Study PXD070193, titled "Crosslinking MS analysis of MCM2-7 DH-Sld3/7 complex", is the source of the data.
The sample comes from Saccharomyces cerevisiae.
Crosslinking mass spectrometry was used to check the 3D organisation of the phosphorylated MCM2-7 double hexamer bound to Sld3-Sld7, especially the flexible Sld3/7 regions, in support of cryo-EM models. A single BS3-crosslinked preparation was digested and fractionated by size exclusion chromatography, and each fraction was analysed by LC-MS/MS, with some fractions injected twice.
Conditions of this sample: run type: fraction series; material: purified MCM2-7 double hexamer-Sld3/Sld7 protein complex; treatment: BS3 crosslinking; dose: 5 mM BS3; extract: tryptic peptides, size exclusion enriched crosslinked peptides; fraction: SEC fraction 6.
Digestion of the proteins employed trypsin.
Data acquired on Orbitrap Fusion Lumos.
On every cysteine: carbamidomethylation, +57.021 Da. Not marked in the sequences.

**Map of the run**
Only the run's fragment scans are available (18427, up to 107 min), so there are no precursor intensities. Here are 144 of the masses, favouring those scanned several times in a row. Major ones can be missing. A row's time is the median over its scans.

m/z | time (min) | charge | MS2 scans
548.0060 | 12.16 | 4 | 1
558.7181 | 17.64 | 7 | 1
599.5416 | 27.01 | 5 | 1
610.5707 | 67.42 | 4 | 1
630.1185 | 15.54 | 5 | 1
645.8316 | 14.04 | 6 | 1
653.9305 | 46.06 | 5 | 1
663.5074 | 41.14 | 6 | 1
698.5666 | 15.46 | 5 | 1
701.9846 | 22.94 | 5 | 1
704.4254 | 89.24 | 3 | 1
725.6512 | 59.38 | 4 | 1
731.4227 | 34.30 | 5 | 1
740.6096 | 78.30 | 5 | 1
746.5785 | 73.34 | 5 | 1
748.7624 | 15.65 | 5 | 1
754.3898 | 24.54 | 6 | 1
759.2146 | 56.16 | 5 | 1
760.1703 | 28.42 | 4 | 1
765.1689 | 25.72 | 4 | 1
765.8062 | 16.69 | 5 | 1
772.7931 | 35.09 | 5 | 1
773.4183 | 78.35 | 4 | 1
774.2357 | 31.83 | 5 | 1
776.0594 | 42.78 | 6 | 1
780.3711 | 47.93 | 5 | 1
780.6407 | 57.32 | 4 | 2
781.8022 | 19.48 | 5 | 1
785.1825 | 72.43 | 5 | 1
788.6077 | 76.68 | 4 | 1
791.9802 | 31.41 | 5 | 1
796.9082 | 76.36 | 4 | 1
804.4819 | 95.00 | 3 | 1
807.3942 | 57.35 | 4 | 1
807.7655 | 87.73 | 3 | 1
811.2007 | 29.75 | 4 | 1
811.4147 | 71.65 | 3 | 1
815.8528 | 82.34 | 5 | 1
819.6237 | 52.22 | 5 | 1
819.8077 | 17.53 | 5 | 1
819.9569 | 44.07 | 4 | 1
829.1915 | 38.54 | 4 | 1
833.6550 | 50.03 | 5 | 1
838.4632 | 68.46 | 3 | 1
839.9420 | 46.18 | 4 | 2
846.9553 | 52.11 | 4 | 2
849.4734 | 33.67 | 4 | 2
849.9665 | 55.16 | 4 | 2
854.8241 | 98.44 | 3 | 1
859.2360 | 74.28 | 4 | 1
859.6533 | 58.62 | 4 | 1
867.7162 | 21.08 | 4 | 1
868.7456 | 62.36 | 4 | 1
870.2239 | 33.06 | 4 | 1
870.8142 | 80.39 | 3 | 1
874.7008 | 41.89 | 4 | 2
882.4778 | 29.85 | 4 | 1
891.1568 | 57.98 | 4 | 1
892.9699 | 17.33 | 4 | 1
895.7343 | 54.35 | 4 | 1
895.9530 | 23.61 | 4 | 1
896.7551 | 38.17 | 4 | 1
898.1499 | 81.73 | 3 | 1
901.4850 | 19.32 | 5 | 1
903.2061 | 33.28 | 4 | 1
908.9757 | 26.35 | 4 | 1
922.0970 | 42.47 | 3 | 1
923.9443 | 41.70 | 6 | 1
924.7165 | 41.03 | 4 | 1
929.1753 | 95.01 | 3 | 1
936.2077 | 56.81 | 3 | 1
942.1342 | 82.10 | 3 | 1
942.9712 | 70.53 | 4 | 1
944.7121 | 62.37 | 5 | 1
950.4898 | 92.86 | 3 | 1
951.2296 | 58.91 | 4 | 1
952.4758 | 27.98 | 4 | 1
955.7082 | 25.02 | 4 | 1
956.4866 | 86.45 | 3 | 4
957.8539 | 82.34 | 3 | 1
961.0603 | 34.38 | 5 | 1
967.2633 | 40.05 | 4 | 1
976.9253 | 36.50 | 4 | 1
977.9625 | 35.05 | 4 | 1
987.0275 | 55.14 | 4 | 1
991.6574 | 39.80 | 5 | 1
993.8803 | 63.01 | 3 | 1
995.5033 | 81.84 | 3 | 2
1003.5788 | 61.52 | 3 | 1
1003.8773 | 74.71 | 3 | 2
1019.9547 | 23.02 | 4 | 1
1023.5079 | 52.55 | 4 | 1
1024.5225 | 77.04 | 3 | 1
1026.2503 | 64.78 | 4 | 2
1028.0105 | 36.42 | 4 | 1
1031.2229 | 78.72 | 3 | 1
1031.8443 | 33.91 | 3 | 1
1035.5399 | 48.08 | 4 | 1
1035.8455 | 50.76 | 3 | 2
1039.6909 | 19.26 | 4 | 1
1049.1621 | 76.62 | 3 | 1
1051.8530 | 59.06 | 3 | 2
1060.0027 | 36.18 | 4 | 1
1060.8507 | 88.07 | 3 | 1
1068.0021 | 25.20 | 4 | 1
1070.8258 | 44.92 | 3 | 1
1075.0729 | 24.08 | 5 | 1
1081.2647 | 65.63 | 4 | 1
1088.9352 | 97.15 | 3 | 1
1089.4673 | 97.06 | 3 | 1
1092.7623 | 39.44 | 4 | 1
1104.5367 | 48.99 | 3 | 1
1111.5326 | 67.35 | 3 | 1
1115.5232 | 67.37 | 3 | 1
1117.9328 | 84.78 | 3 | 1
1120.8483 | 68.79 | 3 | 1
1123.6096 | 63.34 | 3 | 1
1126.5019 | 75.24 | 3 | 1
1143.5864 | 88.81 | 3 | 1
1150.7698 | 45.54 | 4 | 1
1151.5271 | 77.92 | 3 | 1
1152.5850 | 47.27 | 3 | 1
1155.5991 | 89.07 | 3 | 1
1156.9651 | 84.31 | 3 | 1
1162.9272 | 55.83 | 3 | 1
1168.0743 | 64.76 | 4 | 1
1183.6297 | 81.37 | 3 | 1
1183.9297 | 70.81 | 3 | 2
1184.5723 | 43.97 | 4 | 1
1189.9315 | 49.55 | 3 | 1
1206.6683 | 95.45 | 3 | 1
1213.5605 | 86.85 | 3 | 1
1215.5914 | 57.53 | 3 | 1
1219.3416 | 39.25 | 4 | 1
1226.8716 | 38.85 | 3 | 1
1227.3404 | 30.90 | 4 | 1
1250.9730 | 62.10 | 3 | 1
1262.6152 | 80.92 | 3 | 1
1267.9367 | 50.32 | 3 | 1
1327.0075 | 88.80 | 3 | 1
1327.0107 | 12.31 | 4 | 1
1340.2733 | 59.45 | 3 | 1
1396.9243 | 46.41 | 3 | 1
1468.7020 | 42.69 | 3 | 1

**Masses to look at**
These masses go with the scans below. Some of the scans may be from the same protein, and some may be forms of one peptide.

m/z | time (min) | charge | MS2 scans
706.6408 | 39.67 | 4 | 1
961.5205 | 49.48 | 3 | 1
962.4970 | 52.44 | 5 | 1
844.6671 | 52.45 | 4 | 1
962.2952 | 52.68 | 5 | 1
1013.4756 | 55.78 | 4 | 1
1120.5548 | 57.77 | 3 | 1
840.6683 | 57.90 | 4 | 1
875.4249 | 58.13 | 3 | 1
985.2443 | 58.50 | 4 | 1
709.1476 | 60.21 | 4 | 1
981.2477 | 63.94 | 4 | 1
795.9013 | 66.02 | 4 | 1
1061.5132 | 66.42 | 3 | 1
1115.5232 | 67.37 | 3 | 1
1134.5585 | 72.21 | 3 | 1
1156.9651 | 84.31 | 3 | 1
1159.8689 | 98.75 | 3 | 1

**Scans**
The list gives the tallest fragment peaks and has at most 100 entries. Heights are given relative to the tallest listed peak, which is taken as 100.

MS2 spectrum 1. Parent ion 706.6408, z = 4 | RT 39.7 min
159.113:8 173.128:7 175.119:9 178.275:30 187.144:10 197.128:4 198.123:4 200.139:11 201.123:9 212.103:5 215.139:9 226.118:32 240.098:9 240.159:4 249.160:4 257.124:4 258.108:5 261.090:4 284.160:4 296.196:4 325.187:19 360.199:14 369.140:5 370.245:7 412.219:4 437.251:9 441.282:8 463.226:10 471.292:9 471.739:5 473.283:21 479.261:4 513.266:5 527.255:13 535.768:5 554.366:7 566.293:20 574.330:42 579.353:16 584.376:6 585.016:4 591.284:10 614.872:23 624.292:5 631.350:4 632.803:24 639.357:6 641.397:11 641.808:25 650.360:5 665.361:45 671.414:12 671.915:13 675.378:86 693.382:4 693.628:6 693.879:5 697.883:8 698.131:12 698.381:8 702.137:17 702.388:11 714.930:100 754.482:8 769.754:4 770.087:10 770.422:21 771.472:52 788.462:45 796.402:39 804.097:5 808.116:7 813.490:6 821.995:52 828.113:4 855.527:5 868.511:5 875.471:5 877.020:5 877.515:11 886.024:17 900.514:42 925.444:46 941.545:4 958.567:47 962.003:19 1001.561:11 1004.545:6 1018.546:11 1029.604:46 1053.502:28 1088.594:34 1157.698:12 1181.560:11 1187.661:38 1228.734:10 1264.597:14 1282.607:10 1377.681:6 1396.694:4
Assigned peaks: y1 +R = 175.119, y3 +NA = 360.199, y4 +L = 473.283, y5 +T = 574.330, y6 +T = 675.378, y7 +I = 788.462, y9 +GI = 958.567, y10 +A = 1029.604, y11 +K = 1157.698, y11^2+ = 579.353, y12 +A = 1228.734, y12^2+ = 614.872, y13^2+ +I = 671.414, y14^2+ +S = 714.930, y15^2+ +I = 771.472, y16^2+ +T = 821.995, y17^2+ +Q = 886.024, b4 = 437.251, b5 +E = 566.293, b6 +V = 665.361, b7 +M = 796.402, b8 +E = 925.444, b8^2+ = 463.226, b9 +Q = 1053.502, b9^2+ = 527.255, b10 +Q = 1181.560, b10^2+ = 591.284, b11 +T = 1282.607, b11^2+ = 641.808, b18^2+ = 962.003, b19^2+ +I = 1018.546, y9-17 = 941.545, y16-17^2+ = 813.490, y17-18^2+ = 877.020, y17-17^2+ = 877.515, b11-18 = 1264.597, b11-18^2+ = 632.803, b12-18 = 1377.681, a2 = 159.113, prec-18^4+ = 702.137, prec-17^4+ = 702.388, int(IS-28) = 173.128, int(TI-28) = 187.144, int(TI-18) = 197.128, int(AK) = 200.139, int(IS) = 201.123, int(TI) = 215.139, int(EQ-18) = 240.098, int(QQ) = 257.124, int(EQ) = 258.108, int(ME) = 261.090, int(KAGI) = 370.245, int(VLHE) = 479.261, y13^2+ iso1 = 671.915
ID: SVLHEVMEQQTISIAKAGIITTLNAR
Probability correct: 0.99
Next best: none in contention
Source protein: DNA replication licensing factor MCM4 (MCM4, P30665)

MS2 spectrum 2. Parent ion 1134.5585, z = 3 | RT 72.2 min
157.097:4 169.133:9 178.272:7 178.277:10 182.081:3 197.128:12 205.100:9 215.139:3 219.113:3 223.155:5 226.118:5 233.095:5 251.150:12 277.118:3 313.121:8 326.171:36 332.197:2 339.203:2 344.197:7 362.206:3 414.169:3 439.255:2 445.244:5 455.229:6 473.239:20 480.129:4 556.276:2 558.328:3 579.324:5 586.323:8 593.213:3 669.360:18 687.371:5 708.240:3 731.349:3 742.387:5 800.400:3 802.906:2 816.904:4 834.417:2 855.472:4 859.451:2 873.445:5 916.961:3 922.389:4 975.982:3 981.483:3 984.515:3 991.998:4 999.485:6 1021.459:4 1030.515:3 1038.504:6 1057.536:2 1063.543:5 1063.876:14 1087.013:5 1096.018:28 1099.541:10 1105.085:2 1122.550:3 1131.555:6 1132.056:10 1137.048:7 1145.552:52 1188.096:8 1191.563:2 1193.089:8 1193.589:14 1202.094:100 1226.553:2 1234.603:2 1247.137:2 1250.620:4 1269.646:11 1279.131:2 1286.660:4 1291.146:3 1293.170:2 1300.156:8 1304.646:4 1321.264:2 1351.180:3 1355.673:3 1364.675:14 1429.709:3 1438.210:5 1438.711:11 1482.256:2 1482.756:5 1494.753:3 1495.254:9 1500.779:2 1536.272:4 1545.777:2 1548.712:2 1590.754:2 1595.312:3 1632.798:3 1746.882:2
Assigned peaks: y1 +Y = 182.081, y2 +M = 313.121, y3 +T = 414.169, y8 = 999.485, b2 +HL = 251.150, b5 +TNL = 579.324, b6 +Y = 742.387, b7 +L = 855.472, b8 +E = 984.515, b9 +D = 1099.541, b10 +K(ac) = 1269.646, b13 +PEH = 1632.798, b13^2+ = 816.904, b14^2+ +I = 873.445, b15^2+ +S = 916.961, b17^2+ +QD = 1038.504, b18^2+ +D = 1096.018, b19^2+ +V = 1145.552, b20^2+ +L = 1202.094, b21^2+ +P = 1250.620, b22^2+ +V = 1300.156, b23^2+ +E = 1364.675, b24^2+ +F = 1438.210, b25^2+ +L = 1494.753, y8-18 = 981.483, b18-18^2+ = 1087.013, b19-17^2+ = 1137.048, b20-18^2+ = 1193.089, b20-17^2+ = 1193.589, b22-18^2+ = 1291.146, b23-18^2+ = 1355.673, b24-17^2+ = 1429.709, b26-18^2+ = 1536.272, a2 = 223.155, int(PV-28) = 169.133, int(PV) = 197.128, int(TM-28) = 205.100, int(LT) = 215.139, int(TM) = 233.095, int(EF) = 277.118, int(PVE) = 326.171, int(FLT-18) = 344.197, int(FLT) = 362.206, int(LPVE) = 439.255, int(PVEF) = 473.239, int(PVEFL) = 586.323, int(PVEFLT) = 687.371, b24^2+ iso1 = 1438.711, b25^2+ iso1 = 1495.254
ID: HLTNLYLEDK(ac)PEHISQDDVLPVEFLTMY
Probability correct: 0.99
Next best: none in contention
Source protein: DNA replication licensing factor MCM4 (MCM4, P30665)

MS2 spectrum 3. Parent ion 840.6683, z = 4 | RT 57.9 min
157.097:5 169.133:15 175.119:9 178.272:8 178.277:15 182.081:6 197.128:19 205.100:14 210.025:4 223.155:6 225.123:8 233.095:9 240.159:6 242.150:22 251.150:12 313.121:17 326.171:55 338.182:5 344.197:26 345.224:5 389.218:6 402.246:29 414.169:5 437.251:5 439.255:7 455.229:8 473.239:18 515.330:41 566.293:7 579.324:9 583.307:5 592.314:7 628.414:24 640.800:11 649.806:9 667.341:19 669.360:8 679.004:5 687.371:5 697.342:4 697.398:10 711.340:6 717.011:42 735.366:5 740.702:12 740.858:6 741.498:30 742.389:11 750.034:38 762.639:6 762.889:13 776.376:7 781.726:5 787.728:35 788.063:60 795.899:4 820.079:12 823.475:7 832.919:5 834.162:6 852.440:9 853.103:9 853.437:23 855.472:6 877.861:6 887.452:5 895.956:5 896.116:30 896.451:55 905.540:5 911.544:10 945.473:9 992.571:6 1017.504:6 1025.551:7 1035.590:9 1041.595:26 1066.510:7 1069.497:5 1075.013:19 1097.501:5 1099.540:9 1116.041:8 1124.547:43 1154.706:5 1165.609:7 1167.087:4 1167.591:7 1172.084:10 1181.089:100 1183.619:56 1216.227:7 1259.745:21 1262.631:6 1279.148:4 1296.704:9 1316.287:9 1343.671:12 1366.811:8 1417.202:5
Compared with scan 2, this peptide measures about 42.01 Da lighter. Shared peaks include that scan's b2, b5, b6, b7, b9, y1, y2 and y3. Moved by the same mass, divided by the ion's charge: scan 2's b13^2+ to 795.899, b14^2+ to 852.440, b15^2+ to 895.956, b17^2+ to 1017.504, b18^2+ to 1075.013.
Assigned peaks: y1 +Y = 182.081, y2 +M = 313.121, y3 +T = 414.169, b2 +HL = 251.150, b5 +TNL = 579.324, b6 +Y = 742.389, b7 +L = 855.472, b9 +ED = 1099.540, b13^2+ = 795.899, b14^2+ +I = 852.440, b15^2+ +S = 895.956, b17^2+ +QD = 1017.504, b18^2+ +D = 1075.013, b18^3+ = 717.011, b19^2+ +V = 1124.547, b19^3+ = 750.034, b20^2+ +L = 1181.089, b20^3+ = 787.728, b21^3+ +P = 820.079, b22^2+ +V = 1279.148, b22^3+ = 853.103, b23^2+ +E = 1343.671, b23^3+ = 896.116, b24^2+ +F = 1417.202, b19-17^2+ = 1116.041, b20-18^2+ = 1172.084, a2 = 223.155, int(PVE) = 326.171, int(HIS) = 338.182, int(LPVE) = 439.255, int(PVEF) = 473.239, int(PVEFLT) = 687.371, b20^3+ iso1 = 788.063, b22^3+ iso1 = 853.437, b23^3+ iso1 = 896.451
ID: HLTNLYLEDKPEHISQDDVLPVEFLTMY
Probability correct: 0.99
Next best: none in contention
Source protein: DNA replication licensing factor MCM4 (MCM4, P30665)

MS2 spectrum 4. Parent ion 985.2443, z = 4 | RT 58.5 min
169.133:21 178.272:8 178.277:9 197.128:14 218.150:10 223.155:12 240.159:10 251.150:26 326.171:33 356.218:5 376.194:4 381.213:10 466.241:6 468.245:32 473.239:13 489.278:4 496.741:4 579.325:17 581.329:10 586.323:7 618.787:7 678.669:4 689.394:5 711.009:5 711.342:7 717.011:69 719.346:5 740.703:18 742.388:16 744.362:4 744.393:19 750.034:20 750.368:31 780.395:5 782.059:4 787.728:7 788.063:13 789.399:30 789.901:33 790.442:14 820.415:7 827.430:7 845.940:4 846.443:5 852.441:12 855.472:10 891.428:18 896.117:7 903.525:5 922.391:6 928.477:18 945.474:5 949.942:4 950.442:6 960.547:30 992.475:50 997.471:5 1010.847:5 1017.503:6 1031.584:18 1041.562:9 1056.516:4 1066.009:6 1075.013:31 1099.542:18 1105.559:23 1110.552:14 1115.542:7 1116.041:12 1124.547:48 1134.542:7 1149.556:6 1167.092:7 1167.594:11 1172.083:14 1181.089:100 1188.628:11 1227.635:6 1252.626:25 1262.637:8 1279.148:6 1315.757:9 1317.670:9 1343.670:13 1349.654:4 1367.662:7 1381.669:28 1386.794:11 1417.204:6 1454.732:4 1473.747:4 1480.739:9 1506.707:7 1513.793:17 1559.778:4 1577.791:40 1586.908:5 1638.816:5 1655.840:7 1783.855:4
Against scan 3, the neutral mass is about 578.30 Da heavier. The peaks in common include that scan's b19^2+, b19^3+, b20^2+, b20^3+, b22^2+, b23^2+, b23^3+ and b24^2+. Shifted by that mass: that scan's y2 to 891.428 (y7 here), y3 to 992.475 (y8 here).
Assigned peaks: y2 +AK = 218.150, y3 +Y = 381.213, y4 +S = 468.245, y5 +I = 581.329, y6 +Y = 744.393, y7 +M(ox) = 891.428, y8 +T = 992.475, y8^2+ = 496.741, y9 +L = 1105.559, y10 +F = 1252.626, y11 +E = 1381.669, y12 +V = 1480.739, y13 +P = 1577.791, y13^2+ = 789.399, y14^2+ +L = 845.940, b2 +HL = 251.150, b4 +TN = 466.241, b5 +L = 579.325, b6 +Y = 742.388, b7 +L = 855.472, b9 +ED = 1099.542, b10 +K = 1227.635, b14^2+ = 852.441, b17^2+ +SQD = 1017.503, b17^3+ = 678.669, b18^2+ +D = 1075.013, b18^3+ = 717.011, b19^2+ +V = 1124.547, b19^3+ = 750.034, b20^2+ +L = 1181.089, b20^3+ = 787.728, b22^2+ +PV = 1279.148, b23^2+ +E = 1343.670, b23^3+ = 896.117, b24^2+ +F = 1417.204, b25^2+ +L = 1473.747, y7-64 = 827.430, y8-64 = 928.477, y9-64 = 1041.562, y10-64 = 1188.628, y11-64 = 1317.670, y13-64 = 1513.793, y13-18 = 1559.778, y13-18^2+ = 780.395, b18-18^2+ = 1066.009, b19-18^2+ = 1115.542, b19-17^2+ = 1116.041, b20-18^2+ = 1172.083, a2 = 223.155, int(PV-28) = 169.133, int(PV) = 197.128, int(PVE) = 326.171, int(PVEF) = 473.239, int(PVEFL) = 586.323, b19^3+ iso1 = 750.368, b20^3+ iso1 = 788.063, y13^2+ iso1 = 789.901, y14^2+ iso1 = 846.443
ID: HLTNLYLEDKPEHISQDDVLPVEFLTM(ox)YISYAK
Probability correct: 0.99
Next best: none in contention
Source protein: DNA replication licensing factor MCM4 (MCM4, P30665)

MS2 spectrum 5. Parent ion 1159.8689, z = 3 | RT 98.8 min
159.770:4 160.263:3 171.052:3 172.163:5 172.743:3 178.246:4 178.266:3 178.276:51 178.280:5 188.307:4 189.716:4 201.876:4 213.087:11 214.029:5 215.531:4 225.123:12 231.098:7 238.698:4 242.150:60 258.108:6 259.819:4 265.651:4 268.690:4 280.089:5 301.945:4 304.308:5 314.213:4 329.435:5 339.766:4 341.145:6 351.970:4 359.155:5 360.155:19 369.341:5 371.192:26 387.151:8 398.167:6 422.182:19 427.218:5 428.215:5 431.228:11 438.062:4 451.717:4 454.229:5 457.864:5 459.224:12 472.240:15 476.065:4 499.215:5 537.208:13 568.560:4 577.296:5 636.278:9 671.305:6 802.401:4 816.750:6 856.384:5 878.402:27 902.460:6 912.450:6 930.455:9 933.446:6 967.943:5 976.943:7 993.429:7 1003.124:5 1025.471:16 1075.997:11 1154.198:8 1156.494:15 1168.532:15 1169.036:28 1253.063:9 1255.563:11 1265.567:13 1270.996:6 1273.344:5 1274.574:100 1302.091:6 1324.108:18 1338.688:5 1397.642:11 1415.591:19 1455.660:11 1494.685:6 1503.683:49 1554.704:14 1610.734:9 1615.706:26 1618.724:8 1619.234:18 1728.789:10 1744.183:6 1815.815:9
Assigned peaks: y3 +SCR = 422.182, y4 +D = 537.208, y5 +V = 636.278, y7 +EL = 878.402, y8 +D = 993.429, y9 +Y = 1156.494, y10 +V = 1255.563, y11 +C = 1415.591, y13 +SL = 1615.706, y14 +I = 1728.789, y15 +S = 1815.815, y16^2+ +H = 976.943, y17^2+ +P = 1025.471, y18^2+ +T = 1075.997, y20^2+ +GQ = 1168.532, y22^2+ +PD = 1274.574, y23^2+ +V = 1324.108, y24^2+ +F = 1397.642, y26^2+ +PD = 1503.683, y28^2+ +ET = 1618.724, b2 +LQ = 242.150, b3 +E = 371.192, b4 +T = 472.240, b8 = 930.455, y14-17^2+ = 856.384, y16-18^2+ = 967.943, y22-18^2+ = 1265.567, y26-18^2+ = 1494.685, b2-17 = 225.123, b4-18 = 454.229, b8-18 = 912.450, a8 = 902.460, prec-17^3+ = 1154.198, int(PD) = 213.087, int(ET) = 231.098, int(QE) = 258.108, int(QET-18) = 341.145, int(QET) = 359.155, int(PDF) = 360.155, int(PDGQ) = 398.167, int(PDFV) = 459.224, int(PDGQT) = 499.215, int(PDFVPD) = 671.305, y20^2+ iso1 = 1169.036, y28^2+ iso1 = 1619.234
ID: LQETPDFVPDGQTPHSISLCVYDELVDSCR
Probability correct: 0.99
Next best: none in contention
Source protein: DNA replication licensing factor MCM4 (MCM4, P30665)

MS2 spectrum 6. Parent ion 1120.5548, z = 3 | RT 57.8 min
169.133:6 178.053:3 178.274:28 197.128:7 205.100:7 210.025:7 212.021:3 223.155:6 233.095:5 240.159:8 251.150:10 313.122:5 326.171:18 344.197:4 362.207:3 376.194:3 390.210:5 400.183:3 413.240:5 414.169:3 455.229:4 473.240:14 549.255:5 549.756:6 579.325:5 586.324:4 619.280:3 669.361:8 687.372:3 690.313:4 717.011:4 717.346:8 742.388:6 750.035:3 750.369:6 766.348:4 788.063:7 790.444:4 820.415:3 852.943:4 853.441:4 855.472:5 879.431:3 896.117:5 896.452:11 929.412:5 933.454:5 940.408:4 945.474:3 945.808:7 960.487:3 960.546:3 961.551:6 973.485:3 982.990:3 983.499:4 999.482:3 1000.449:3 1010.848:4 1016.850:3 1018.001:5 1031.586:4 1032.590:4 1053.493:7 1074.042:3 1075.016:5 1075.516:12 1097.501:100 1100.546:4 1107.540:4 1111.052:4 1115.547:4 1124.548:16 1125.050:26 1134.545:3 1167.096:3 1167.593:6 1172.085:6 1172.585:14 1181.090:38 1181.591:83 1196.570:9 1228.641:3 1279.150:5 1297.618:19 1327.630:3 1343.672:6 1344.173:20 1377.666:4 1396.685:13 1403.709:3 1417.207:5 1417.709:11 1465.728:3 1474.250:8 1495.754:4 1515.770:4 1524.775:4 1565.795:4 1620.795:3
The same neutral mass as scan 3, in a different charge state and at about the same time. Shared peaks include that scan's b18^2+, b19^2+, b20^2+, b22^2+, b23^2+, b24^2+, y2 and y3.
Assigned peaks: y2 +MY = 313.122, y3 +T = 414.169, y8 = 999.482, b2 +HL = 251.150, b5 +TNL = 579.325, b6 +Y = 742.388, b7 +L = 855.472, b18^2+ = 1075.016, b19^2+ +V = 1124.548, b20^2+ +L = 1181.090, b22^2+ +PV = 1279.150, b23^2+ +E = 1343.672, b24^2+ +F = 1417.207, b19-18^2+ = 1115.547, b20-18^2+ = 1172.085, b20-17^2+ = 1172.585, b26-17^2+ = 1515.770, a2 = 223.155, b18^2+ iso1 = 1075.516, b19^2+ iso1 = 1125.050, b20^2+ iso1 = 1181.591, b23^2+ iso1 = 1344.173, b24^2+ iso1 = 1417.709
ID: HLTNLYLEDKPEHISQDDVLPVEFLTMY
Probability correct: 0.90
Next best: none in contention
Source protein: DNA replication licensing factor MCM4 (MCM4, P30665)

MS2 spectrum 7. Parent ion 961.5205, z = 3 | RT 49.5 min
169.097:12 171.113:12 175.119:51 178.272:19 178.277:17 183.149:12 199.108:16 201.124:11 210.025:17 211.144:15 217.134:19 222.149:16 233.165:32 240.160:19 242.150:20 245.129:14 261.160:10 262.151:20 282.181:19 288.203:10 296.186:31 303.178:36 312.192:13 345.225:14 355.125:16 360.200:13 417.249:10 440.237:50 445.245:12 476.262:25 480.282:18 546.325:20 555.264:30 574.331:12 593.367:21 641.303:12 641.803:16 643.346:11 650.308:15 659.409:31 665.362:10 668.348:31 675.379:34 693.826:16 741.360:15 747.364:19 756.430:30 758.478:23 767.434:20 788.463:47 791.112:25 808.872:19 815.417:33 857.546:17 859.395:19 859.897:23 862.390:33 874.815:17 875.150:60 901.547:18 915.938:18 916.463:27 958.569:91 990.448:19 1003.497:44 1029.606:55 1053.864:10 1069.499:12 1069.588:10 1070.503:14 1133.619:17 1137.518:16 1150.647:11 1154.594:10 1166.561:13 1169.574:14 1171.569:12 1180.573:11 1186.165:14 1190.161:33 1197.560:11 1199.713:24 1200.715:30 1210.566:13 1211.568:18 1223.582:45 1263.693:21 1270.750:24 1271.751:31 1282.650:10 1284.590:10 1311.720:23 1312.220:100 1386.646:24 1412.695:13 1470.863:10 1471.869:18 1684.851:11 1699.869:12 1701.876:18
Assigned peaks: y1 +R = 175.119, y3 +NA = 360.200, y5 +TL = 574.331, y6 +T = 675.379, y7 +I = 788.463, y8 +I = 901.547, y9 +G = 958.569, y10 +A = 1029.606, y11 +K(ac) = 1199.713, y12 +A = 1270.750, y14 +SI = 1470.863, b6 = 665.362, b9 +M(ox)EQ = 1069.499, b10 +Q = 1197.560, b2-18 = 169.097, b3-18 = 282.181, int(AGI) = 242.150, b9 iso1 = 1070.503, y11 iso1 = 1200.715, y12 iso1 = 1271.751, y14 iso1 = 1471.869
ID: SVLHEVM(ox)EQQTISIAK(ac)AGIITTLNAR at M+1
Probability correct: 0.99
Next best: none in contention
Source protein: DNA replication licensing factor MCM4 (MCM4, P30665)

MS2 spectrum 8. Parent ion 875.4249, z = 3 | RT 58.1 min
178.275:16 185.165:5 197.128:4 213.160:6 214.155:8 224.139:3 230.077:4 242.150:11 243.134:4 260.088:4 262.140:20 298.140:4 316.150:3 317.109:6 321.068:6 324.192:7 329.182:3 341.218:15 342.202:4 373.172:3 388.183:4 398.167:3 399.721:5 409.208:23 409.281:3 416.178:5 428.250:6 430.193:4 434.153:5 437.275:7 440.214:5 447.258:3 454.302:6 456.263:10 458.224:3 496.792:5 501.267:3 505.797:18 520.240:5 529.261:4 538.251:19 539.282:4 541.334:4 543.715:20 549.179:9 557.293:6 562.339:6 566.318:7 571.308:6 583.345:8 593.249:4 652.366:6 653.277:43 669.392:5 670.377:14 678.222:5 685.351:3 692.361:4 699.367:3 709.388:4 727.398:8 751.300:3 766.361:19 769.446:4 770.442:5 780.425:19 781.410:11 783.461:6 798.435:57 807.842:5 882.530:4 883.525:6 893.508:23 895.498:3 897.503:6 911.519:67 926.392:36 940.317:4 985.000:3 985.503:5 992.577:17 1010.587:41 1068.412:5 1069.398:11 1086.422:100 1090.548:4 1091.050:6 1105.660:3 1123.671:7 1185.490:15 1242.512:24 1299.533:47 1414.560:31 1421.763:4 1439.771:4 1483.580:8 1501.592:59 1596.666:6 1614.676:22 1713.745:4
Assigned peaks: y2 +DK = 262.140, y3 +F = 409.208, y4 +E = 538.251, y5 +D = 653.277, y6 +I = 766.361, y7 +C = 926.392, y8 +C = 1086.422, y8^2+ = 543.715, y9 +V = 1185.490, y9^2+ = 593.249, y10 +G = 1242.512, y11 +G = 1299.533, y12 +D = 1414.560, y13 +S = 1501.592, y13^2+ = 751.300, y14 +L = 1614.676, y14^2+ = 807.842, y15 +V = 1713.745, b2 +QL = 242.150, b3 +V = 341.218, b4 +L = 454.302, b5 +E = 583.345, b6 +S = 670.377, b7 +G = 727.398, b8 +A = 798.435, b9 +L = 911.519, b10 +V = 1010.587, b11 +L = 1123.671, b15 = 1439.771, y4-18 = 520.240, y8-18 = 1068.412, y8-17 = 1069.398, y13-18 = 1483.580, y14-18 = 1596.666, b2-18 = 224.139, b3-17 = 324.192, b4-17 = 437.275, b5-17 = 566.318, b6-18 = 652.366, b7-18 = 709.388, b8-18 = 780.425, b8-17 = 781.410, b9-18 = 893.508, b10-18 = 992.577, b11-18 = 1105.660, b15-18 = 1421.763, a2 = 214.155, a8 = 770.442, a9 = 883.525, int(LV-28) = 185.165, int(LV) = 213.160, int(DGG) = 230.077, int(LE) = 243.134, int(SDG) = 260.088, int(LSD-18) = 298.140, int(LSD) = 316.150, int(SDGG) = 317.109, int(CC) = 321.068, int(SGAL) = 329.182, int(VLE) = 342.202, int(LSDG) = 373.172, int(CCI) = 434.153, int(CCID) = 549.179
ID: QLVLESGALVLSDGGVCCIDEFDK
Probability correct: 0.99
Next best: none in contention
Source protein: DNA replication licensing factor MCM4 (MCM4, P30665)

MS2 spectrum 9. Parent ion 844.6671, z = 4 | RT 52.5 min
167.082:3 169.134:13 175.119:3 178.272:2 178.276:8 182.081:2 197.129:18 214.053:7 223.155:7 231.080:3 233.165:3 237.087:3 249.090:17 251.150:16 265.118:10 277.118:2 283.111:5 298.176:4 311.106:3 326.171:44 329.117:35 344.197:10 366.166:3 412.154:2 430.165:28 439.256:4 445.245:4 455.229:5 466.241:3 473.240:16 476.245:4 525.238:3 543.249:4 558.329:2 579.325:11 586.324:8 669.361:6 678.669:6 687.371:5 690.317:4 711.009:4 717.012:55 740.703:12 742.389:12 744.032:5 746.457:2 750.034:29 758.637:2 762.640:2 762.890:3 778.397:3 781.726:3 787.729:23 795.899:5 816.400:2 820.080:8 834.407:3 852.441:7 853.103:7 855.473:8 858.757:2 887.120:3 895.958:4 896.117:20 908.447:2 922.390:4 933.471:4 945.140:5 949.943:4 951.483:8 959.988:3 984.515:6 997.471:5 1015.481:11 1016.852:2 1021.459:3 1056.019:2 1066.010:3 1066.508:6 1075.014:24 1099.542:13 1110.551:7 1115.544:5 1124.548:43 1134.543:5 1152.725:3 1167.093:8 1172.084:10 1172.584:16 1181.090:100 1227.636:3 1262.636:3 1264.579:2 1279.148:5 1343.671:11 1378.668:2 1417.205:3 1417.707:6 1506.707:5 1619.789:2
Relative to scan 3, the neutral mass is about 16.00 Da heavier. The peaks in common include that scan's b20^3+, b21^3+, b22^2+, b22^3+, b23^2+, b23^3+, b24^2+ and y1. Moved by the same mass: that scan's y2 to 329.117, y3 to 430.165.
Assigned peaks: y1 +Y = 182.081, y2 +M(ox) = 329.117, y3 +T = 430.165, y4 +L = 543.249, y5 +F = 690.317, y8 +PVE = 1015.481, y27^2+ = 1619.789, b2 +HL = 251.150, b4 +TN = 466.241, b5 +L = 579.325, b6 +Y = 742.389, b7 +L = 855.473, b8 +E = 984.515, b9 +D = 1099.542, b10 +K = 1227.636, b13^2+ +PEH = 795.899, b14^2+ +I = 852.441, b15^2+ +S = 895.958, b16^2+ +Q = 959.988, b17^3+ +D = 678.669, b18^2+ +D = 1075.014, b18^3+ = 717.012, b19^2+ +V = 1124.548, b19^3+ = 750.034, b20^2+ +L = 1181.090, b20^3+ = 787.729, b21^3+ +P = 820.080, b22^2+ +V = 1279.148, b22^3+ = 853.103, b23^2+ +E = 1343.671, b23^3+ = 896.117, b24^2+ +F = 1417.205, b24^3+ = 945.140, y2-64 = 265.118, y2-18 = 311.106, y3-64 = 366.166, y3-18 = 412.154, y4-18 = 525.238, y8-18 = 997.471, y9-18 = 1110.551, b16-17^2+ = 951.483, b18-18^2+ = 1066.010, b18-17^2+ = 1066.508, b19-18^2+ = 1115.544, b20-18^2+ = 1172.084, b20-17^2+ = 1172.584, a2 = 223.155, int(PV-28) = 169.134, int(PV) = 197.129, int(TM(ox)-18) = 231.080, int(TM(ox)) = 249.090, int(EF) = 277.118, int(PVE) = 326.171, int(LPVE) = 439.256, int(PVEF) = 473.240, int(PVEFL) = 586.324, int(PVEFLT) = 687.371, b24^2+ iso1 = 1417.707
ID: HLTNLYLEDKPEHISQDDVLPVEFLTM(ox)Y
Probability correct: 0.99
Next best: none in contention
Source protein: DNA replication licensing factor MCM4 (MCM4, P30665)

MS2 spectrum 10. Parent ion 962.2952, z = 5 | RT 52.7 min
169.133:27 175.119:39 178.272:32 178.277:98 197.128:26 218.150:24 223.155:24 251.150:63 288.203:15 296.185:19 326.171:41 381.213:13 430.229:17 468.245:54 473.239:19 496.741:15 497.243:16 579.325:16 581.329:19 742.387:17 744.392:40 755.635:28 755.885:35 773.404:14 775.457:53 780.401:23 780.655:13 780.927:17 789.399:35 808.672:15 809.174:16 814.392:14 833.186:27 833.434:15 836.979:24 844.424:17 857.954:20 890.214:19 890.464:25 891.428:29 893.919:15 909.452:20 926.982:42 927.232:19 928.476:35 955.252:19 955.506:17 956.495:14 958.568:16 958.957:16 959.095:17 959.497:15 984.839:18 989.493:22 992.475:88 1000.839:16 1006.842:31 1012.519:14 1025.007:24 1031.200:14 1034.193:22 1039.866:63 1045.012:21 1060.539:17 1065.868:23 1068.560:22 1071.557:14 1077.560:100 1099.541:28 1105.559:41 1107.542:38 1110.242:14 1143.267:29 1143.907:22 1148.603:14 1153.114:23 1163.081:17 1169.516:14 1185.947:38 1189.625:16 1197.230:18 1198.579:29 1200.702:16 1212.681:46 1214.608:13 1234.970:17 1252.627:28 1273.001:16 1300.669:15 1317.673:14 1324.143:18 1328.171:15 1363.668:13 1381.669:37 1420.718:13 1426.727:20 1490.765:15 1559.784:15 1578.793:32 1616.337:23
Assigned peaks: y2 +AK = 218.150, y3 +Y = 381.213, y4 +S = 468.245, y5 +I = 581.329, y6 +Y = 744.392, y7 +M(ox) = 891.428, y8 +T = 992.475, y8^2+ = 496.741, y9 +L = 1105.559, y10 +F = 1252.627, y11 +E = 1381.669, y13^2+ +PV = 789.399, b15^2+ = 926.982, y8-64 = 928.476, y11-64 = 1317.673, y11-18 = 1363.668, y13-18 = 1559.784, y13-18^2+ = 780.401, int(PVE) = 326.171, int(PVEF) = 473.239, y8^2+ iso1 = 497.243
ID: NDRELAK(ac)HLTNLYLEDKPEHISQDDVLPVEFLTM(ox)YISYAK at M+1
Probability correct: 0.80
Next best: something else (0.20)
Source protein: DNA replication licensing factor MCM4 (MCM4, P30665), if the peptide is right

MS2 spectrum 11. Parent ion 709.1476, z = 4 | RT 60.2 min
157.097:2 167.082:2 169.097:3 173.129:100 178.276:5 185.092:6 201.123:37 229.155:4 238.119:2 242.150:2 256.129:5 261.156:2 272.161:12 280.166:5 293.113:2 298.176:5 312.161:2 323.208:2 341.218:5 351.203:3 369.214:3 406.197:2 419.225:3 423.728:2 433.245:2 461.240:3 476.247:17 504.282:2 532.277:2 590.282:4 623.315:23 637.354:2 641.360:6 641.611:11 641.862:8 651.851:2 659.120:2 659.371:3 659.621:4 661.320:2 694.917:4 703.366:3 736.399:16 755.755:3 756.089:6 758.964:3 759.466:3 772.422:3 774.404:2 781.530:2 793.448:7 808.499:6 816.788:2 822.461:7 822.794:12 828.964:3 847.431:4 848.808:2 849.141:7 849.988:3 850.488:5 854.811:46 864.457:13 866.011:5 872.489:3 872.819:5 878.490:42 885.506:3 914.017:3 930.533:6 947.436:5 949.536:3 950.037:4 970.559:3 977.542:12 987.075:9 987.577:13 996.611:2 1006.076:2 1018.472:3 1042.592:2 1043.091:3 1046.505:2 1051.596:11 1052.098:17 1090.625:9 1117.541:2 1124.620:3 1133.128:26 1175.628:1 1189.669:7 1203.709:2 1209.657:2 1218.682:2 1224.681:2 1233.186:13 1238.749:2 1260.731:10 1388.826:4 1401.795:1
Assigned peaks: y2 +NK = 261.156, y4 +GT = 419.225, y5 +G = 476.247, y6 +F = 623.315, y6^2+ = 312.161, y7 +L = 736.399, y8 +Q = 864.457, y9 +L = 977.542, y10 +L = 1090.625, y11 +I = 1203.709, y12 +G = 1260.731, y13 +K = 1388.826, y13^2+ = 694.917, y14^2+ +K = 758.964, y15^2+ +V = 808.499, y16^2+ +D = 866.011, y17^2+ +E = 930.533, y18^2+ +L = 987.075, y19^2+ +E = 1051.596, y20^2+ +Y = 1133.128, y20^3+ = 755.755, y21^2+ +I = 1189.669, y21^3+ = 793.448, y22^2+ +S = 1233.186, y22^3+ = 822.461, y23^3+ +P = 854.811, y23^4+ = 641.360, y24^3+ +A = 878.490, y24^4+ = 659.120, b2 +SI = 201.123, b3 +A = 272.161, b4 +P = 369.214, b16^2+ = 872.489, y8-17 = 847.431, y8-18^2+ = 423.728, y19-18^2+ = 1042.592, y19-17^2+ = 1043.091, y20-17^2+ = 1124.620, y22-17^2+ = 1224.681, b4-18 = 351.203, a2 = 173.129, a4 = 341.218, int(PS-28) = 157.097, int(PS-18) = 167.082, int(AP) = 169.097, int(PS) = 185.092, int(APS-18) = 238.119, int(LQ) = 242.150, int(APS) = 256.129, int(PSI-18) = 280.166, int(YE) = 293.113, int(PSI) = 298.176, int(IYE) = 406.197, int(PSIY) = 461.240, int(PSIYE) = 590.282, int(PSIYEL) = 703.366, y23^4+ iso1 = 641.611, y23^4+ iso2 = 641.862, y24^4+ iso1 = 659.371, y24^4+ iso2 = 659.621, y20^3+ iso1 = 756.089, y14^2+ iso1 = 759.466, y22^3+ iso1 = 822.794, y18^2+ iso1 = 987.577, y19^2+ iso1 = 1052.098
ID: SIAPSIYELEDVKKGILLQLFGGTNK
Probability correct: 0.99
Next best: none in contention
Source protein: DNA replication licensing factor MCM4 (MCM4, P30665)

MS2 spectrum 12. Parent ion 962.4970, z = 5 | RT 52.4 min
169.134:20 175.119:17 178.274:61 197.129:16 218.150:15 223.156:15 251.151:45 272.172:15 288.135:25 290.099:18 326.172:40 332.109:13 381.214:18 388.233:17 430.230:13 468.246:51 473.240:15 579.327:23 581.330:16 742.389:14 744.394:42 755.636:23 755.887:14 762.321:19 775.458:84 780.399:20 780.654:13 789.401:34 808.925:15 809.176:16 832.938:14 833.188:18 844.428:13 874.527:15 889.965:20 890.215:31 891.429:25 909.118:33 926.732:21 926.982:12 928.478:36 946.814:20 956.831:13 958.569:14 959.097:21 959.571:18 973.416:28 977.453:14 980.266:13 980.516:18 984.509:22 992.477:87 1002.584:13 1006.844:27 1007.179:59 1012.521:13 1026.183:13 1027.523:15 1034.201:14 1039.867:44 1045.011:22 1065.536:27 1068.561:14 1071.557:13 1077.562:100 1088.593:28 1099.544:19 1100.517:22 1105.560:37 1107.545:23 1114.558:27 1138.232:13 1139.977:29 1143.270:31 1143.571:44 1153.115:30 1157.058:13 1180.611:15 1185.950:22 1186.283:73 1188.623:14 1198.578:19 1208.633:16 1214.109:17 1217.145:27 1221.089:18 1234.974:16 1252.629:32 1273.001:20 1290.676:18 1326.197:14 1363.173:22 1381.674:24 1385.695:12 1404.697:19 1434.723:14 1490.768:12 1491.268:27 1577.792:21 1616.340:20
Assigned peaks: y2 +AK = 218.150, y3 +Y = 381.214, y4 +S = 468.246, y5 +I = 581.330, y6 +Y = 744.394, y7 +M(ox) = 891.429, y8 +T = 992.477, y9 +L = 1105.560, y10 +F = 1252.629, y11 +E = 1381.674, y13 +PV = 1577.792, y13^2+ = 789.401, b15^2+ = 926.982, y8-64 = 928.478, y13-18^2+ = 780.399, y18-18^2+ = 1065.536, b23-17^2+ = 1385.695, int(PVE) = 326.172, int(PVEF) = 473.240
ID: NDRELAK(ac)HLTNLYLEDKPEHISQDDVLPVEFLTM(ox)YISYAK at M+2
Probability correct: 0.85
Next best: something else (0.15)
Source protein: DNA replication licensing factor MCM4 (MCM4, P30665)

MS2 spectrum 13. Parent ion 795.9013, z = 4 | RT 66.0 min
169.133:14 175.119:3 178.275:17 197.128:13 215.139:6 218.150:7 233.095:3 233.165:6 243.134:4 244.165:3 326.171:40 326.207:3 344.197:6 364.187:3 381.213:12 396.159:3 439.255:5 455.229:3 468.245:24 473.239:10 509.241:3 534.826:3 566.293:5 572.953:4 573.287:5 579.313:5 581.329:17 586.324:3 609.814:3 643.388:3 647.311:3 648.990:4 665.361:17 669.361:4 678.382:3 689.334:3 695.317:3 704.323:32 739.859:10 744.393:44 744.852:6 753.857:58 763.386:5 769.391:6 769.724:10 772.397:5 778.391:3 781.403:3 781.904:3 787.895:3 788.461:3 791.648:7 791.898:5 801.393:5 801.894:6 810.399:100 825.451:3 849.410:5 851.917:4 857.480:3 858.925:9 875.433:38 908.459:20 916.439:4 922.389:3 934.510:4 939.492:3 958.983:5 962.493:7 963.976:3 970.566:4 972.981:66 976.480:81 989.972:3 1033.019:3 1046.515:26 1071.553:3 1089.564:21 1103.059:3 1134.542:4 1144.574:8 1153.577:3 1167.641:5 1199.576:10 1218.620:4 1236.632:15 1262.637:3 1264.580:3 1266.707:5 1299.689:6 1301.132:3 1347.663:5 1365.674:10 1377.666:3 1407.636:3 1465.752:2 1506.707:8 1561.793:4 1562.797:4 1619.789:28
Against scan 4, the neutral mass is about 757.37 Da lighter. Shared peaks include scan 4's y2, y3, y4, y5 and y6.
Assigned peaks: y2 +AK = 218.150, y3 +Y = 381.213, y4 +S = 468.245, y5 +I = 581.329, y6 +Y = 744.393, y7 +M = 875.433, y8 +T = 976.480, y9 +L = 1089.564, y10 +F = 1236.632, y11 +E = 1365.674, y13 +PV = 1561.793, y13^2+ = 781.403, b2 +LE = 243.134, b7 = 849.410, b8 +I = 962.493, b12 = 1407.636, b12^2+ = 704.323, b13 +V = 1506.707, b13^2+ = 753.857, b14 +L = 1619.789, b14^2+ = 810.399, b15^2+ +P = 858.925, b15^3+ = 572.953, b16^2+ +V = 908.459, b17^2+ +E = 972.981, b17^3+ = 648.990, b18^2+ +F = 1046.515, b19^2+ +L = 1103.059, b20^2+ +T = 1153.577, b20^3+ = 769.391, y3-17 = 364.187, y9-18 = 1071.553, y10-18 = 1218.620, y10-18^2+ = 609.814, y11-18 = 1347.663, y13-18^2+ = 772.397, b8-17^2+ = 473.239, b13-18^2+ = 744.852, b14-18^2+ = 801.393, b17-18^2+ = 963.976, b20-18^2+ = 1144.574, a2 = 215.139, prec-17^4+ = 791.648, int(PV-28) = 169.133, int(PV) = 197.128, int(TM) = 233.095, int(PVE) = 326.171, int(TMY) = 396.159, int(LPVE) = 439.255, int(LTMY) = 509.241, int(PVEFL) = 586.324, b15^3+ iso1 = 573.287, b20^3+ iso1 = 769.724, y13^2+ iso1 = 781.904, prec-17^4+ iso1 = 791.898, b14-18^2+ iso1 = 801.894, y13 iso1 = 1562.797
ID: LEDKPEHISQDDVLPVEFLTMYISYAK
Probability correct: 0.99
Next best: none in contention
Source protein: DNA replication licensing factor MCM4 (MCM4, P30665)

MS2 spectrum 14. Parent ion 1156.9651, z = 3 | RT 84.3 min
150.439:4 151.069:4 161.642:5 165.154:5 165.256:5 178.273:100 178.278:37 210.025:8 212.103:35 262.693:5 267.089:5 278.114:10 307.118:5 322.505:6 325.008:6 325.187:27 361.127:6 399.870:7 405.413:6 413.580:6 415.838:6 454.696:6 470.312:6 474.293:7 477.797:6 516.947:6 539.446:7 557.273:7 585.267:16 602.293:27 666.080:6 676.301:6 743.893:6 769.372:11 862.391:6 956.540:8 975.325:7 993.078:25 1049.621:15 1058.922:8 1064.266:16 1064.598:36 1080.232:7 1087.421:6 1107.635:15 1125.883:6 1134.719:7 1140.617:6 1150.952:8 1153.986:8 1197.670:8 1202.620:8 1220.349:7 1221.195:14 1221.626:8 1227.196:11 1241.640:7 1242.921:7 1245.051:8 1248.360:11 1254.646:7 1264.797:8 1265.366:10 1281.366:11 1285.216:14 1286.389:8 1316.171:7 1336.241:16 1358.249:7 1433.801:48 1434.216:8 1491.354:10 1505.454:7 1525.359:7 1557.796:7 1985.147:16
Assigned peaks: y4 = 474.293, y17 = 1985.147, y17^2+ = 993.078, y18^2+ +L = 1049.621, y22^2+ = 1285.216, y25^2+ +PVT = 1433.801, y28^3+ +PNL = 1064.266, b2 +YN = 278.114, b5 +PNL = 602.293, b5-17 = 585.267, prec-17^3+ = 1150.952, int(PNL) = 325.187, int(LLSR) = 470.312, y28^3+ iso1 = 1064.598
ID: YNPNLPVTENIDLPPPLLSRFDLVYLVLDK at M+1
Probability correct: 0.60
Next best: something else (0.40)
Source protein: DNA replication licensing factor MCM4 (MCM4, P30665), if the peptide is right

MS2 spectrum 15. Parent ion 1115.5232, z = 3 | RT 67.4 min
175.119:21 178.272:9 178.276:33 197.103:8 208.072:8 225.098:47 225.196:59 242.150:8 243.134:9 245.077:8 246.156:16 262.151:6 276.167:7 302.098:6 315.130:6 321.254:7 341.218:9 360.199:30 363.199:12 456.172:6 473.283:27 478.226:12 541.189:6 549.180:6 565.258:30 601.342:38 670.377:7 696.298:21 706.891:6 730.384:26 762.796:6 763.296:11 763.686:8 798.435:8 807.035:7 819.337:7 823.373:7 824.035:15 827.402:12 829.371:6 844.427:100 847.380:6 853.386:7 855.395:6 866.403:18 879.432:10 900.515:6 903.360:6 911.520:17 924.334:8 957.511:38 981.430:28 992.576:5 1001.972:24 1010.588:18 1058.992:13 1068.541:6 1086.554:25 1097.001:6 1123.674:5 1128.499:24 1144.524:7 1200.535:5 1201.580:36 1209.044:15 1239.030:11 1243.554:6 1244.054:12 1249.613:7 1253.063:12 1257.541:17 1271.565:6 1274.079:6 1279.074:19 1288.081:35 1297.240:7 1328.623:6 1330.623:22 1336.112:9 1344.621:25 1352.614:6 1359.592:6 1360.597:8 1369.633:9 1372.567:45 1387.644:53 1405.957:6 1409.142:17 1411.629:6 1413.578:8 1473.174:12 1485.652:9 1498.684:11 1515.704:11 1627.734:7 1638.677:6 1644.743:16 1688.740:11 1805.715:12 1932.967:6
Assigned peaks: y1 +R = 175.119, y2 +T = 276.167, y3 +S = 363.199, y4 +D = 478.226, y5 +S = 565.258, y6 +M = 696.298, y7 +K(ac) = 866.403, y8 +D = 981.430, y9 +F = 1128.499, y10 +E = 1257.541, y11 +D = 1372.567, y12 +I = 1485.652, y14 +CC = 1805.715, y14^2+ = 903.360, b2 +QL = 242.150, b3 +V = 341.218, b6 +LES = 670.377, b8 +GA = 798.435, b9 +L = 911.520, b10 +V = 1010.588, b11 +L = 1123.674, b10-18 = 992.576, int(CCID) = 549.180
ID: QLVLESGALVLSDGGVCCIDEFDK(ac)MSDSTR at M+1
Probability correct: 0.98
Next best: none in contention
Source protein: DNA replication licensing factor MCM4 (MCM4, P30665)

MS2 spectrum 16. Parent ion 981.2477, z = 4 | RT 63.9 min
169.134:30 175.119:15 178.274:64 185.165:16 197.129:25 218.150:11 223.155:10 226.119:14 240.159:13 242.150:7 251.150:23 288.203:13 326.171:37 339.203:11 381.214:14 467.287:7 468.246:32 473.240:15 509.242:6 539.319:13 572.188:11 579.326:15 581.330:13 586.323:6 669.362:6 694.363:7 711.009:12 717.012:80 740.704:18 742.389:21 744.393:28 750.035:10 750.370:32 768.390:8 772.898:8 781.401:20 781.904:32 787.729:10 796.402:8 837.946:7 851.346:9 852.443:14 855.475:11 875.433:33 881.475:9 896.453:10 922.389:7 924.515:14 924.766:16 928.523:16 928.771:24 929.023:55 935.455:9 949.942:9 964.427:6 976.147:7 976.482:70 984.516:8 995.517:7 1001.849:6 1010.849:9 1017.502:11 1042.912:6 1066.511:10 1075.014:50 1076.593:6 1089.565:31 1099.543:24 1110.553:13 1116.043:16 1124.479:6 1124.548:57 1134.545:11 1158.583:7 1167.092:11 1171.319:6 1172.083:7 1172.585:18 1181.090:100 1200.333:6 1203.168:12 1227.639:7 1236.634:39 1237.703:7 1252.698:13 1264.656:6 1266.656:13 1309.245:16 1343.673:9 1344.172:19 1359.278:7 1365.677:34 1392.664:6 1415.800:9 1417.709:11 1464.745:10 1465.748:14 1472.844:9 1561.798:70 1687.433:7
Against scan 4, the neutral mass is about 15.99 Da lighter. The peaks in common include that scan's b20^2+, b20^3+, b23^2+, y2, y3, y4, y5 and y6. Shifted by that mass: scan 4's y7 to 875.433, y8 to 976.482, y9 to 1089.565, y10 to 1236.634, y11 to 1365.677.
Assigned peaks: y2 +AK = 218.150, y3 +Y = 381.214, y4 +S = 468.246, y5 +I = 581.330, y6 +Y = 744.393, y7 +M = 875.433, y8 +T = 976.482, y9 +L = 1089.565, y10 +F = 1236.634, y11 +E = 1365.677, y12 +V = 1464.745, y13 +P = 1561.798, y13^2+ = 781.401, y14^2+ +L = 837.946, b2 +HL = 251.150, b5 +TNL = 579.326, b6 +Y = 742.389, b7 +L = 855.475, b8 +E = 984.516, b9 +D = 1099.543, b10 +K = 1227.639, b14^2+ = 852.443, b17^2+ +SQD = 1017.502, b18^2+ +D = 1075.014, b18^3+ = 717.012, b19^2+ +V = 1124.548, b19^3+ = 750.035, b20^2+ +L = 1181.090, b20^3+ = 787.729, b23^2+ +PVE = 1343.673, b18-17^2+ = 1066.511, b19-17^2+ = 1116.043, b20-18^2+ = 1172.083, b20-17^2+ = 1172.585, a2 = 223.155, int(PV-28) = 169.134, int(PV) = 197.129, int(PVE) = 326.171, int(PVEF) = 473.240, int(LTMY) = 509.242, int(PVEFL) = 586.323, y13^2+ iso1 = 781.904, b23^2+ iso1 = 1344.172, y12 iso1 = 1465.748
ID: HLTNLYLEDKPEHISQDDVLPVEFLTMYISYAK
Probability correct: 0.99
Next best: none in contention
Source protein: DNA replication licensing factor MCM4 (MCM4, P30665)

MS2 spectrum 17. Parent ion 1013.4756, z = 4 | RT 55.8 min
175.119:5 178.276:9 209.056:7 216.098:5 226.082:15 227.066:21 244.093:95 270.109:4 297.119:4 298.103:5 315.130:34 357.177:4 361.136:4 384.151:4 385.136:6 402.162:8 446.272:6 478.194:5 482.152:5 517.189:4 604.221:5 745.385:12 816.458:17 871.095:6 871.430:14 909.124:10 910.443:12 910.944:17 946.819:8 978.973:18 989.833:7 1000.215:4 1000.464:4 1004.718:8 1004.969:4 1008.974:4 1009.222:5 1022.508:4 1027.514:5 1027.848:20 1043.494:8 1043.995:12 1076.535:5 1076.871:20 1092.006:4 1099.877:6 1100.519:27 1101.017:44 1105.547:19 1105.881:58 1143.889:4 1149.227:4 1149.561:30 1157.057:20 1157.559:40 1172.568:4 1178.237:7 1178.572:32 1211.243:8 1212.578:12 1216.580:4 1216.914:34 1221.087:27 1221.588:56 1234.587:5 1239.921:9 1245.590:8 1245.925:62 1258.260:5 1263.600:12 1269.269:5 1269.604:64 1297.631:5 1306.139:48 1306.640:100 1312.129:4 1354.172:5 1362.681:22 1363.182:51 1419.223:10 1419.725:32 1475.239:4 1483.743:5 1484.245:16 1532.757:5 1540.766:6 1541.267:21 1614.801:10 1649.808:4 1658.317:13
Assigned peaks: y1 +R = 175.119, y4 +ALS = 446.272, y7 +IQE = 816.458, y10 +SSD = 1105.547, y11 +E = 1234.587, y13^2+ +RV = 745.385, y16^2+ +SQD = 910.443, y17^2+ +H = 978.973, y18^2+ +E = 1043.494, y19^2+ +N = 1100.519, y20^2+ +I = 1157.057, y21^2+ +Q = 1221.087, y22^2+ +K(ac) = 1306.139, y22^3+ = 871.095, y23^2+ +I = 1362.681, y24^2+ +L = 1419.223, y25^2+ +E = 1483.743, y26^2+ +N = 1540.766, y26^3+ = 1027.514, y27^3+ +F = 1076.535, y29^3+ +MS = 1149.227, y30^3+ +S = 1178.237, y31^3+ +D = 1216.580, y32^3+ +S = 1245.590, y33^3+ +A = 1269.269, b2 +DQ = 244.093, b3 +A = 315.130, b4 +S = 402.162, b5 +D = 517.189, b6 +S = 604.221, y19-17^2+ = 1092.006, y21-17^2+ = 1212.578, y22-17^2+ = 1297.631, y23-17^2+ = 1354.172, y25-17^2+ = 1475.239, b2-18 = 226.082, b2-17 = 227.066, b3-18 = 297.119, b3-17 = 298.103, b4-18 = 384.151, b4-17 = 385.136, a2 = 216.098, int(NEL) = 357.177, int(ASDS) = 361.136, int(SFNE) = 478.194, y22^3+ iso1 = 871.430, y16^2+ iso1 = 910.944, y26^3+ iso1 = 1027.848, y18^2+ iso1 = 1043.995, y27^3+ iso1 = 1076.871, y19^2+ iso1 = 1101.017, y29^3+ iso1 = 1149.561, y20^2+ iso1 = 1157.559, y30^3+ iso1 = 1178.572, y31^3+ iso1 = 1216.914, y21^2+ iso1 = 1221.588, y32^3+ iso1 = 1245.925, y33^3+ iso1 = 1269.604, y22^2+ iso1 = 1306.640, y23^2+ iso1 = 1363.182, y24^2+ iso1 = 1419.725, y25^2+ iso1 = 1484.245, y26^2+ iso1 = 1541.267
ID: DQASDSMSFNELIK(ac)QINEHSQDRVESSDIQEALSR at M+2
Probability correct: 0.70
Next best: DQASDSMSFN(deam)ELIK(ac)QINEHSQDRVESSDIQEALSR at M+1 (0.30)
Source protein: DNA replication licensing factor MCM4 (MCM4, P30665)

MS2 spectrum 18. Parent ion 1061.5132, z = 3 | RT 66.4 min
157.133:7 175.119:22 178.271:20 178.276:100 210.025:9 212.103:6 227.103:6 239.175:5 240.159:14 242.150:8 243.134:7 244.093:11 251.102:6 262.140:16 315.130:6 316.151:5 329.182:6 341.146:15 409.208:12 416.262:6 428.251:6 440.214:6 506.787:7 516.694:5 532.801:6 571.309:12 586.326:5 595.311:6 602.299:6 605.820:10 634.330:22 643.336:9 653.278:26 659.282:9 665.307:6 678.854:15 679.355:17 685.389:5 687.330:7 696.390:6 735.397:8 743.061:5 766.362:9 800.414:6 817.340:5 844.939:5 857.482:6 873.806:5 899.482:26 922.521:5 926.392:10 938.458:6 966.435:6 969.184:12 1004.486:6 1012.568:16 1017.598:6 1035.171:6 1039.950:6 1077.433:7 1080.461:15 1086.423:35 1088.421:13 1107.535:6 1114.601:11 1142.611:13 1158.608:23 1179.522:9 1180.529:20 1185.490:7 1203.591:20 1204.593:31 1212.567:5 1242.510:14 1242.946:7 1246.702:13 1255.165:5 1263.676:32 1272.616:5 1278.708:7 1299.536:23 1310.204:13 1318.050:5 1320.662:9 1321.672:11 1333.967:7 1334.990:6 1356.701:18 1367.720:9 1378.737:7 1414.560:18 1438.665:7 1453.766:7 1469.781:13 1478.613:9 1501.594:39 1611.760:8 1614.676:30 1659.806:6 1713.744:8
Compared with scan 8, the neutral mass is about 558.26 Da heavier. The peaks in common include scan 8's y8, y9, y10, y11, y12, y13, y14 and y15. Moved by the same mass: that scan's b2 to 800.414 (b7 here), b3 to 899.482 (b8 here), b4 to 1012.568 (b9 here), b8 to 1356.701 (b13 here), b9 to 1469.781 (b14 here).
Assigned peaks: y2 +DK = 262.140, y3 +F = 409.208, y5 +DE = 653.278, y6 +I = 766.362, y7 +C = 926.392, y8 +C = 1086.423, y9 +V = 1185.490, y10 +G = 1242.510, y11 +G = 1299.536, y12 +D = 1414.560, y13 +S = 1501.594, y14 +L = 1614.676, y15 +V = 1713.744, b6 = 687.330, b7 +L = 800.414, b8 +V = 899.482, b9 +L = 1012.568, b9^2+ = 506.787, b10^2+ +E = 571.309, b12^2+ +SG = 643.336, b13 +A = 1356.701, b13^2+ = 678.854, b14 +L = 1469.781, b14^2+ = 735.397, b11-18^2+ = 605.820, b12-18^2+ = 634.330, int(GAL) = 242.150, int(VDT) = 316.151, int(SGAL) = 329.182, b13^2+ iso1 = 679.355
ID: DVDTKQLVLESGALVLSDGGVCCIDEFDK
Probability correct: 0.99
Next best: none in contention
Source protein: DNA replication licensing factor MCM4 (MCM4, P30665)

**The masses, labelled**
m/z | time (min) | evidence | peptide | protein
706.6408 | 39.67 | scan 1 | SVLHEVMEQQTISIAKAGIITTLNAR | MCM4
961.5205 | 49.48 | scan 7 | SVLHEVM(ox)EQQTISIAK(ac)AGIITTLNAR at M+1 | MCM4
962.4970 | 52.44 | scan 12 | NDRELAK(ac)HLTNLYLEDKPEHISQDDVLPVEFLTM(ox)YISYAK at M+2 | MCM4
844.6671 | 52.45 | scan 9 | HLTNLYLEDKPEHISQDDVLPVEFLTM(ox)Y | MCM4
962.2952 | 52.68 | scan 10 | NDRELAK(ac)HLTNLYLEDKPEHISQDDVLPVEFLTM(ox)YISYAK at M+1 (uncertain) | MCM4, if the peptide is right
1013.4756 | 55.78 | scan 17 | DQASDSMSFNELIK(ac)QINEHSQDRVESSDIQEALSR at M+2 (uncertain) | MCM4
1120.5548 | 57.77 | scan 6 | HLTNLYLEDKPEHISQDDVLPVEFLTMY | MCM4
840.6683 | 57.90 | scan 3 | HLTNLYLEDKPEHISQDDVLPVEFLTMY | MCM4
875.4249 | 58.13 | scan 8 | QLVLESGALVLSDGGVCCIDEFDK | MCM4
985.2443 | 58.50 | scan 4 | HLTNLYLEDKPEHISQDDVLPVEFLTM(ox)YISYAK | MCM4
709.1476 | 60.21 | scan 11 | SIAPSIYELEDVKKGILLQLFGGTNK | MCM4
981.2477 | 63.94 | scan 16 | HLTNLYLEDKPEHISQDDVLPVEFLTMYISYAK | MCM4
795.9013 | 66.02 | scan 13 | LEDKPEHISQDDVLPVEFLTMYISYAK | MCM4
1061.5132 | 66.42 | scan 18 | DVDTKQLVLESGALVLSDGGVCCIDEFDK | MCM4
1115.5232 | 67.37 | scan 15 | QLVLESGALVLSDGGVCCIDEFDK(ac)MSDSTR at M+1 | MCM4
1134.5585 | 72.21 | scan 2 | HLTNLYLEDK(ac)PEHISQDDVLPVEFLTMY | MCM4
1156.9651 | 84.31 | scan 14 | YNPNLPVTENIDLPPPLLSRFDLVYLVLDK at M+1 (uncertain) | MCM4, if the peptide is right
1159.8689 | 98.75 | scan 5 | LQETPDFVPDGQTPHSISLCVYDELVDSCR | MCM4

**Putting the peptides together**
- Scans 1, 2, 3, 4, 5, 6, 7, 8, 9, 11, 12, 13, 15, 16, 17 and 18: 11 peptides of DNA replication licensing factor MCM4 (MCM4, P30665). These scans cover residues 399-428, 525-550, 608-668, 716-755 and 875-909 of its 933 residues. Scans 10 and 14 may belong here too.